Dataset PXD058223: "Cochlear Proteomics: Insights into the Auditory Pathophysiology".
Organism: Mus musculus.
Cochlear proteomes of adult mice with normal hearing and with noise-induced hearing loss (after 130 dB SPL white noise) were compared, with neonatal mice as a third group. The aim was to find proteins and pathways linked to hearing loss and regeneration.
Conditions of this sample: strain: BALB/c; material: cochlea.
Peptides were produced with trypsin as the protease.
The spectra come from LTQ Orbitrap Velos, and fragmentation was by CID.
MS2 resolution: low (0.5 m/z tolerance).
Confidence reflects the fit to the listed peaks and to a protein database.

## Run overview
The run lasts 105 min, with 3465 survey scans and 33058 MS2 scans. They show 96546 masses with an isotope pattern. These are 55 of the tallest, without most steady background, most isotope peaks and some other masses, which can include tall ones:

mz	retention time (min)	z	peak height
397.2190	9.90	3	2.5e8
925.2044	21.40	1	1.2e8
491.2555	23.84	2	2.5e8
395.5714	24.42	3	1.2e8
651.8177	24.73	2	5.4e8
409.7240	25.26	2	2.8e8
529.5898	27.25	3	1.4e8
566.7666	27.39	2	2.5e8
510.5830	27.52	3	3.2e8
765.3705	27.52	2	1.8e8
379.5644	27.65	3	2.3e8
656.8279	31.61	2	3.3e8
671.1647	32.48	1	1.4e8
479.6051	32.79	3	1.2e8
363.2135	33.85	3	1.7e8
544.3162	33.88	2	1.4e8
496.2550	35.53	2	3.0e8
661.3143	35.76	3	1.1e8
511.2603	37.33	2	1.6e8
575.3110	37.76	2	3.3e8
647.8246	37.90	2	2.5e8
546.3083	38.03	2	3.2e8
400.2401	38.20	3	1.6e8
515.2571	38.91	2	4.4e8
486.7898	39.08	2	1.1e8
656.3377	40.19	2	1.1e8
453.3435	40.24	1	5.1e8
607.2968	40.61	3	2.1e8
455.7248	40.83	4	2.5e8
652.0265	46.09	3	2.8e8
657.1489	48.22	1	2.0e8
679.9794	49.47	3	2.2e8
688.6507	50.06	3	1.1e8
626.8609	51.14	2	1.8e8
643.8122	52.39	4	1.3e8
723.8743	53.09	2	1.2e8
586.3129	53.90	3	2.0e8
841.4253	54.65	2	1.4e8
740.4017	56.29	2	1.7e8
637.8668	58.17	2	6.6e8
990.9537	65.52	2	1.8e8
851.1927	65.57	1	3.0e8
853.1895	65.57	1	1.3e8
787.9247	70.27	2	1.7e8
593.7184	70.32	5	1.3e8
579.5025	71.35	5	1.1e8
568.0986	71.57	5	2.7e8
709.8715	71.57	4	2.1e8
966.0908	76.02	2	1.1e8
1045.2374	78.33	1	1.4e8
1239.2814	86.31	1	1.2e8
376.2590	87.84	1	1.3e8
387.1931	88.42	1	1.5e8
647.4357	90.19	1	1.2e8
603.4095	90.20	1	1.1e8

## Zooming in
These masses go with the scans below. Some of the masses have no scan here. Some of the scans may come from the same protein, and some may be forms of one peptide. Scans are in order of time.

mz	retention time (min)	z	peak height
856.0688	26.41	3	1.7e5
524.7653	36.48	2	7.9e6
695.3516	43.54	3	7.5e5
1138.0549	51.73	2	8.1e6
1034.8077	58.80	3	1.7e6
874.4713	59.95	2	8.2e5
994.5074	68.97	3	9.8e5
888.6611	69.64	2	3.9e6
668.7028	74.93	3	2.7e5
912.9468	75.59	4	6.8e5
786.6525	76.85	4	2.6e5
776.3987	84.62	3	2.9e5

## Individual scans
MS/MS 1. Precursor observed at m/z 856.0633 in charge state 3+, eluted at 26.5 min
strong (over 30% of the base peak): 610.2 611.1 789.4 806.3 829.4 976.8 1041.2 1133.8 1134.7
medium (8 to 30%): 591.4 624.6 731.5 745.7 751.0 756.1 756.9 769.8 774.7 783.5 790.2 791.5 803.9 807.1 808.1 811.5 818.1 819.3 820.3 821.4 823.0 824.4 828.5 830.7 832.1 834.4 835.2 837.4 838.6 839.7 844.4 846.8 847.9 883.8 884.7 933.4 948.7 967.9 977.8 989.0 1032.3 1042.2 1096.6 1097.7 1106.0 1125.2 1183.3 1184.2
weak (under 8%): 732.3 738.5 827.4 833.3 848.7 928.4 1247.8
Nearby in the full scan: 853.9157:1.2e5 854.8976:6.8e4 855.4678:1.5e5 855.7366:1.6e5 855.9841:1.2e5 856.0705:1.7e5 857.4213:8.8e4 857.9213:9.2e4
Top candidate: AEVGQEGEAGQFDGEKVKDGQC[+57.0215]VK via the M+1 peak
Confidence in the match: 40%
Alternatives: AEVGQEGEAGQ[+0.9840]FDGEKVKDGQC[+57.0215]VK 25%; AEVGQ[+0.9840]EGEAGQFDGEKVKDGQC[+57.0215]VK 20%; another sequence or form 15%
Protein: A-kinase anchor protein 12 (Akap12, Q9WTQ5), if the peptide is right
Explained peaks (first sequence):
y5	591.4
y7	834.4
y8	933.4
y16(2+)	883.8
y18(2+)	976.8
y19(2+)	1041.2
y21(2+)	1133.8
y22(2+)	1183.3
y22(3+)	789.4
b10	928.4

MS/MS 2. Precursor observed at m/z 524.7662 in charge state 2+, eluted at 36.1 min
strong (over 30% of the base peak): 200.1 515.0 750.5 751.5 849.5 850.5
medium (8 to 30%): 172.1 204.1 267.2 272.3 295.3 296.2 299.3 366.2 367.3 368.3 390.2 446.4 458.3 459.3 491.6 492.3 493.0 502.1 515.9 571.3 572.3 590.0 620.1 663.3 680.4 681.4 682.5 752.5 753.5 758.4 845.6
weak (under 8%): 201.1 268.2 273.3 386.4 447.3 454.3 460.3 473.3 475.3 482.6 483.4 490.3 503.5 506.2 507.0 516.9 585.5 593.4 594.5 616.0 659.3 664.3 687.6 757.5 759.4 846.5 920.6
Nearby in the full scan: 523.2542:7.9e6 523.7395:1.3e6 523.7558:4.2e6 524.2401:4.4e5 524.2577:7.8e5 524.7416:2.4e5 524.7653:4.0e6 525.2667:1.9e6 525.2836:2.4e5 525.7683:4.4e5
Top candidate: [+57.0215]-AAVSC[+57.0215]LWGK
Confidence in the match: 80%
Alternatives: another sequence or form 20%
Protein: Hemoglobin subunit beta-1 (Hbb-b1, P02088) (or a close relative), if the peptide is right
Explained peaks:
y2	204.1
y3	390.2
y4	503.5
y5	663.3
y6	750.5
y7	849.5
y8	920.6
b2	200.1
b3	299.3
b6	659.3
b7	845.6
a2	172.1
y6 M+1	751.5
b7 M+1	846.5
y7 M+1	850.5

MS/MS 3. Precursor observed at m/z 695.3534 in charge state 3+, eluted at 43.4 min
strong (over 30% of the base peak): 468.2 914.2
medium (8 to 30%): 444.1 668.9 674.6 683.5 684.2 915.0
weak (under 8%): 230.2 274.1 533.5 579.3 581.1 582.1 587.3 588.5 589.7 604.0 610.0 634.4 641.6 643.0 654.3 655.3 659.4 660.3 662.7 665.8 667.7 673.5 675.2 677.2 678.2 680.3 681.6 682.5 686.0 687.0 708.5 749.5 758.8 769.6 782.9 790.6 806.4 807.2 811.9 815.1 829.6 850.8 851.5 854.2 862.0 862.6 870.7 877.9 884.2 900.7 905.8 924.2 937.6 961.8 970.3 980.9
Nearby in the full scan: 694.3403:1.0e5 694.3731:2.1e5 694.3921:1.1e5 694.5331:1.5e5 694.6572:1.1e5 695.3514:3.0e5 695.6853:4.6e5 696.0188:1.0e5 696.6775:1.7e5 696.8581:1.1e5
Top candidate: [+57.0215]-SLSQNYGVLKNDEGIAYR
Confidence in the match: 85%
Alternatives: another sequence or form 15%
Protein: Peroxiredoxin-2 (Prdx2, Q61171)
Explained peaks:
y5	579.3
y6	708.5
y8	937.6
y9(2+)	533.5
y13(2+)	749.5
y16(2+)	914.2
b5	587.3
a2	230.2

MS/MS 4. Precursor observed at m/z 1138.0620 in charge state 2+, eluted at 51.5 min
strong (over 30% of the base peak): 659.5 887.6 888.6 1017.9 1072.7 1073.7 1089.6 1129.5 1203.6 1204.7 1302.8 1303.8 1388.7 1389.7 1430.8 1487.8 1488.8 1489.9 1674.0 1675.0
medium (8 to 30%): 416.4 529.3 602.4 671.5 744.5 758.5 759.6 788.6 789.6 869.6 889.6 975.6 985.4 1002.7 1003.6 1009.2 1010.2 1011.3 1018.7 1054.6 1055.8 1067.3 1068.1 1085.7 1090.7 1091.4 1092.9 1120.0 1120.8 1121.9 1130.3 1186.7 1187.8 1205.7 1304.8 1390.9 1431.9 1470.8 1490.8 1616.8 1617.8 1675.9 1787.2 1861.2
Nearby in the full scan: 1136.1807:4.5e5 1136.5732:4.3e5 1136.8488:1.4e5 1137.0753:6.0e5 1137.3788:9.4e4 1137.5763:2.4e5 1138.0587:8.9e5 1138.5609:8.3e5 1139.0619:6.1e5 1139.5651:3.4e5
Top candidate: AAVSC[+57.0215]LWGKVNSDEVGGEALGR
Confidence in the match: 99%
Protein: Hemoglobin subunit beta-1 (Hbb-b1, P02088) (or a close relative)
Explained peaks:
y4	416.4
y7	659.5
y8	758.5
y9	887.6
y10	1002.7
y11	1089.6
y12	1203.6
y13	1302.8
y14	1430.8
y15	1487.8
y15(2+)	744.5
y16	1674.0
y19(2+)	1017.9
y20(2+)	1067.3
b7	788.6
b10	1072.7
b11	1186.7
b13	1388.7
b15	1616.8
y9-H2O	869.6
y15-NH3	1470.8
b10-H2O	1054.6
y6 or b6	602.4
parent-H2O(2+)	1129.5
y8 M+1	759.6
b7 M+1	789.6
y9 M+1	888.6
y10 M+1	1003.6
b10 M+1	1073.7
y11 M+1	1090.7
b11 M+1	1187.8
y12 M+1	1204.7
y13 M+1	1303.8
b13 M+1	1389.7
y14 M+1	1431.9
y15 M+1	1488.8
b15 M+1	1617.8
y16 M+1	1675.0

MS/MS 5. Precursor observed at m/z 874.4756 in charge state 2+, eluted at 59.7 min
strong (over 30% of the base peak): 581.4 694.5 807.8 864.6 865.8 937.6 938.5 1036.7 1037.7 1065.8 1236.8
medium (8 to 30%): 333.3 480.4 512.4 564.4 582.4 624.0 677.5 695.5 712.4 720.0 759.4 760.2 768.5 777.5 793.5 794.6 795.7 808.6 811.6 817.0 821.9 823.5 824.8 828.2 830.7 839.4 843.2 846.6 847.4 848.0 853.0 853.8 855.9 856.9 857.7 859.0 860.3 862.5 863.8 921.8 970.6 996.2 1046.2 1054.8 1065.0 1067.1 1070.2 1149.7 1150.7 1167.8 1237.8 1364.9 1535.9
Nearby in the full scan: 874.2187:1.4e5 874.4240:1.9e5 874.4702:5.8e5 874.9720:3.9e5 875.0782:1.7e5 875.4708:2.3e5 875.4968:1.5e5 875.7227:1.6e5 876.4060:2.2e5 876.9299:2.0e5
Top candidate: VIGNQSLVNELTFSAR
Confidence in the match: 99%
Protein: Delta(3,5)-Delta(2,4)-dienoyl-CoA isomerase, mitochondrial (Ech1, O35459)
Explained peaks:
y3	333.3
y4	480.4
y5	581.4
y6	694.5
y7	823.5
y8	937.6
y9	1036.7
y10	1149.7
y11	1236.8
y12	1364.9
y14	1535.9
y14(2+)	768.5
b5	512.4
b7	712.4
b8	811.6
b10	1054.8
b11	1167.8
y5-NH3	564.4
b8-H2O	793.5
b8-NH3	794.6
parent-H2O(2+)	865.8
b8-NH3 M+1	795.7
y8 M+1	938.5
y9 M+1	1037.7
y11 M+1	1237.8

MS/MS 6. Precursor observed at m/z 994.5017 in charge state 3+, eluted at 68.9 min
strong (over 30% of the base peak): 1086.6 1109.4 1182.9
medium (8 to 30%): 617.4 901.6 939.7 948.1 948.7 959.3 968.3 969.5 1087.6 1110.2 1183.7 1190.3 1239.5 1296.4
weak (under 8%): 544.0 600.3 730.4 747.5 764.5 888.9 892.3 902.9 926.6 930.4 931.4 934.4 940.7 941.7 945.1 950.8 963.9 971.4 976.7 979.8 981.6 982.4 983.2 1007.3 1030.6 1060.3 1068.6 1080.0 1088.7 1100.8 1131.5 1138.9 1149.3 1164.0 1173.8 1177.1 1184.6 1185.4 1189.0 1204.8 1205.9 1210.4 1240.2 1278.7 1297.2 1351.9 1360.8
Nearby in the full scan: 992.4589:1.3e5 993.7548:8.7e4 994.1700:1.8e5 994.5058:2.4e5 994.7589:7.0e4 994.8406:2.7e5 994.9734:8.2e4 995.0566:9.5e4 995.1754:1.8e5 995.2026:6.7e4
Top candidate: NFQNIFPPSATLHLSN[+0.9840]IPPSVSEDDLK
Confidence in the match: 65%
Alternatives: NFQNIFPPSATLHLSNIPPSVSEDDLK via the M+1 peak 10%; another sequence or form 25%
Protein: Polypyrimidine tract-binding protein 1 (Ptbp1, P17225), if the peptide is right
Explained peaks (first sequence):
y10	1086.6
y21(2+)	1109.4
y22(2+)	1182.9
y23(2+)	1239.5
y25(2+)	1360.8
b5	617.4
b6	764.5
b17(2+)	948.7
y25-H2O(3+)	901.6
b17-H2O(2+)	939.7
y10 M+1	1087.6

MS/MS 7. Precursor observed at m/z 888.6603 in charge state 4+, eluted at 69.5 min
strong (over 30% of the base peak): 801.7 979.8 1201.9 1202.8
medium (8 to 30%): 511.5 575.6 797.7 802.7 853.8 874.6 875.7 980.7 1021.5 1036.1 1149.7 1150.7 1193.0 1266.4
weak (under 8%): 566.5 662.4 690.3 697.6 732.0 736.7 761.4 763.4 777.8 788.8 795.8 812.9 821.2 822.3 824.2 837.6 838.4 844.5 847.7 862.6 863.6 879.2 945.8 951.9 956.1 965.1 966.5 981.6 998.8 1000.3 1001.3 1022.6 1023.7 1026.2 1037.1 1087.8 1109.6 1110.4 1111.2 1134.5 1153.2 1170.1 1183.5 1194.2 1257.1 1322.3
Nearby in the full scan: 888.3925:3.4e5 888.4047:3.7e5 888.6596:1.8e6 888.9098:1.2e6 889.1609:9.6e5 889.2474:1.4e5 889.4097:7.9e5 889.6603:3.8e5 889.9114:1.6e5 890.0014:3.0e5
Top candidate: FRC[+57.0215]PEALFQPSFLGMESC[+57.0215]GIHETTFN[+0.9840]SIM[+15.9949]K
Confidence in the match: 45%
Alternatives: FRC[+57.0215]PEALFQPSFLGMESC[+57.0215]GIHETTFNSIM[+15.9949]K via the M+1 peak 30%; FRC[+57.0215]PEALFQ[+0.9840]PSFLGMESC[+57.0215]GIHETTFNSIM[+15.9949]K 5%; another sequence or form 20%
Protein: Actin, cytoplasmic 1 (Actb, P60710) (or a close relative)
Explained peaks (first sequence):
y17(2+)	979.8
y21(2+)	1201.9
y21(3+)	801.7
y22(2+)	1266.4
b5	690.3
b6	761.4
b7	874.6
b8	1021.5
b8(2+)	511.5
b9	1149.7
b9(2+)	575.6
b13(2+)	797.7
b16(2+)	956.1
y21-H2O(2+)	1193.0
b8 M+1	1022.6
b9 M+1	1150.7

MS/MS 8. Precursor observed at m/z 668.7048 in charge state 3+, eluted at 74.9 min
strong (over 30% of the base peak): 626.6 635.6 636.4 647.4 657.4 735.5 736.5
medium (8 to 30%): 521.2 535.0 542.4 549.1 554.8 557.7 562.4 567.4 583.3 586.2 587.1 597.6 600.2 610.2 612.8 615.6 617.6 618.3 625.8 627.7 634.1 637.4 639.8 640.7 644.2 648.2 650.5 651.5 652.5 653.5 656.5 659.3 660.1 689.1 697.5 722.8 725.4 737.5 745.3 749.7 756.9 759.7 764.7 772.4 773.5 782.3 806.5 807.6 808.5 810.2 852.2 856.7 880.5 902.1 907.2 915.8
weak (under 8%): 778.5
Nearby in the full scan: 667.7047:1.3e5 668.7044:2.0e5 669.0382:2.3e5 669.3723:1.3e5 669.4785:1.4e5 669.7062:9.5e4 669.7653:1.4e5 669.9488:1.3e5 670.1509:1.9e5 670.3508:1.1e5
Top candidate: SNKIVQSVIQTAVDQFAR
Confidence in the match: 99%
Protein: A-kinase anchor protein 12 (Akap12, Q9WTQ5)
Explained peaks:
y6	735.5
y16(2+)	902.1
b5	542.4
b8	856.7
b11(2+)	600.2
b12(2+)	635.6
b17(2+)	915.8
b12-H2O(2+)	626.6
y7 or b15(2+)	806.5
y6 M+1	736.5

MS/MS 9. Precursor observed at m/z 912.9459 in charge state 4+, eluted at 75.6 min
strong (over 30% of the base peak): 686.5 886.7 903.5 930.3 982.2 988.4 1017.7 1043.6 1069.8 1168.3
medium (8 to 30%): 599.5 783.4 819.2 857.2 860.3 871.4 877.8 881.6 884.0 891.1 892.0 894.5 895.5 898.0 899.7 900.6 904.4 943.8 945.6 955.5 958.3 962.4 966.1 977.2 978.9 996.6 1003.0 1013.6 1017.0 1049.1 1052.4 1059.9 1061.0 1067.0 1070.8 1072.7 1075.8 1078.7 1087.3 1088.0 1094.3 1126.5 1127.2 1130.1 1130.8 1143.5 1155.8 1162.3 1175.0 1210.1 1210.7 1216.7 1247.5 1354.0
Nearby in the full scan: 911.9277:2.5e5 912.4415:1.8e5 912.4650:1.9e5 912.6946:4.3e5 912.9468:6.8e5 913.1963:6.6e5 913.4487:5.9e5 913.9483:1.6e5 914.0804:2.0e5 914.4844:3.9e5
Top candidate: LSWGYGEHN[+0.9840]GPIHWNELFPIADGDQQSPIEIK
Confidence in the match: 55%
Alternatives: LSWGYGEHNGPIHWN[+0.9840]ELFPIADGDQQSPIEIK 15%; LSWGYGEHNGPIHWNELFPIADGDQQSPIEIK via the M+1 peak 5%; another sequence or form 25%
Protein: Carbonic anhydrase 13 (Ca13, Q9D6N1), if the peptide is right
Explained peaks (first sequence):
y5	599.5
y6	686.5
b8	930.3
b17(2+)	996.6
b18(2+)	1069.8
b20(2+)	1175.0
b21(2+)	1210.7
b24(3+)	903.5
b27(3+)	1017.7
b31(3+)	1168.3

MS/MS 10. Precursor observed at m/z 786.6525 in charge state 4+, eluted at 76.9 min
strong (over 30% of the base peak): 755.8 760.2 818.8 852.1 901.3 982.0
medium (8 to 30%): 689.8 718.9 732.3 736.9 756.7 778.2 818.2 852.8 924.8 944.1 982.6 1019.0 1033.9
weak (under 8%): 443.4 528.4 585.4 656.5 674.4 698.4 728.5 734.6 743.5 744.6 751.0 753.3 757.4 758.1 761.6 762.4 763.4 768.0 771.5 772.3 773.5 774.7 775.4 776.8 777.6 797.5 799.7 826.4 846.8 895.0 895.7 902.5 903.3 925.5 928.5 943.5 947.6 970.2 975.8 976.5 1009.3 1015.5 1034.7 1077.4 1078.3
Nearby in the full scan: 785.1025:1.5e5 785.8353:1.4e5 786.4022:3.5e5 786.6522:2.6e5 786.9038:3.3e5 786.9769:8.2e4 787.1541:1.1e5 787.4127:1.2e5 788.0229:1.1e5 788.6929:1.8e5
Top candidate: VTN[+0.9840]GAFTGEISPGMIKDLGATWVVLGHSER
Confidence in the match: 55%
Alternatives: VTNGAFTGEISPGMIKDLGATWVVLGHSER via the M+1 peak 10%; another sequence or form 35%
The extra dalton could be deamidation or an isotope peak.
Protein: Triosephosphate isomerase (Tpi1, P17751), if the peptide is right
Explained peaks (first sequence):
y5	585.4
y6	698.4
y7	797.5
y19(2+)	1033.9
y19(3+)	689.8
y23(3+)	818.2
y26(3+)	924.8
y28(3+)	982.0
b8-NH3	732.3

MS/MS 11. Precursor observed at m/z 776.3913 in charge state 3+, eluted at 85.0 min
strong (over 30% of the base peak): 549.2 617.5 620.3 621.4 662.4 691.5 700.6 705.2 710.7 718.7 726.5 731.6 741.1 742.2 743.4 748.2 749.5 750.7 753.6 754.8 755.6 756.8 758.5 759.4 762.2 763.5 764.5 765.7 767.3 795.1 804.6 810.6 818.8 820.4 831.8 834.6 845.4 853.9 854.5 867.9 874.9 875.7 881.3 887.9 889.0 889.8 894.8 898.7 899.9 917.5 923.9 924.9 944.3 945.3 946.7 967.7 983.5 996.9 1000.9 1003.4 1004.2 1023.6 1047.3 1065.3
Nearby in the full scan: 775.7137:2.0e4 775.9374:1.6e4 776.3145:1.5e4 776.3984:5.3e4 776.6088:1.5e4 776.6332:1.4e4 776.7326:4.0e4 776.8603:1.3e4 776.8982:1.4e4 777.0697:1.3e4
Top candidate: VFQDKDAMLN[+0.9840]AAFALAADISSK
Confidence in the match: 40%
Alternatives: VFQDKDAMLNAAFALAADISSK via the M+1 peak 10%; VFQ[+0.9840]DKDAMLNAAFALAADISSK 5%; another sequence or form 45%
Protein: Delta(3,5)-Delta(2,4)-dienoyl-CoA isomerase, mitochondrial (Ech1, O35459), if the peptide is right
Explained peaks (first sequence):
y5	549.2
y6	620.3
y7	691.5
y8	804.6
b16(2+)	854.5
b19(2+)	1004.2
y6 M+1	621.4

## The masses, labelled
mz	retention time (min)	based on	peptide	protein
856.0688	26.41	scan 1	AEVGQEGEAGQFDGEKVKDGQC[+57.0215]VK via the M+1 peak (only a guess)	Akap12, if the peptide is right
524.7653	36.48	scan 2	[+57.0215]-AAVSC[+57.0215]LWGK (uncertain)	Hbb-b1 (or a close relative), if the peptide is right
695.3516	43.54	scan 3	[+57.0215]-SLSQNYGVLKNDEGIAYR	Prdx2
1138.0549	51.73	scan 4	AAVSC[+57.0215]LWGKVNSDEVGGEALGR	Hbb-b1 (or a close relative)
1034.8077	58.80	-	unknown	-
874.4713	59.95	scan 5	VIGNQSLVNELTFSAR	Ech1
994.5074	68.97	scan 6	NFQNIFPPSATLHLSN[+0.9840]IPPSVSEDDLK (uncertain)	Ptbp1, if the peptide is right
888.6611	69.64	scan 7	FRC[+57.0215]PEALFQPSFLGMESC[+57.0215]GIHETTFN[+0.9840]SIM[+15.9949]K (modification uncertain)	Actb (or a close relative)
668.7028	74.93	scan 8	SNKIVQSVIQTAVDQFAR	Akap12
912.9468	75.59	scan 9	LSWGYGEHN[+0.9840]GPIHWNELFPIADGDQQSPIEIK (uncertain)	Ca13, if the peptide is right
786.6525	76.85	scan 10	VTN[+0.9840]GAFTGEISPGMIKDLGATWVVLGHSER (uncertain)	Tpi1, if the peptide is right
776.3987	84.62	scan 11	VFQDKDAMLN[+0.9840]AAFALAADISSK (only a guess)	Ech1, if the peptide is right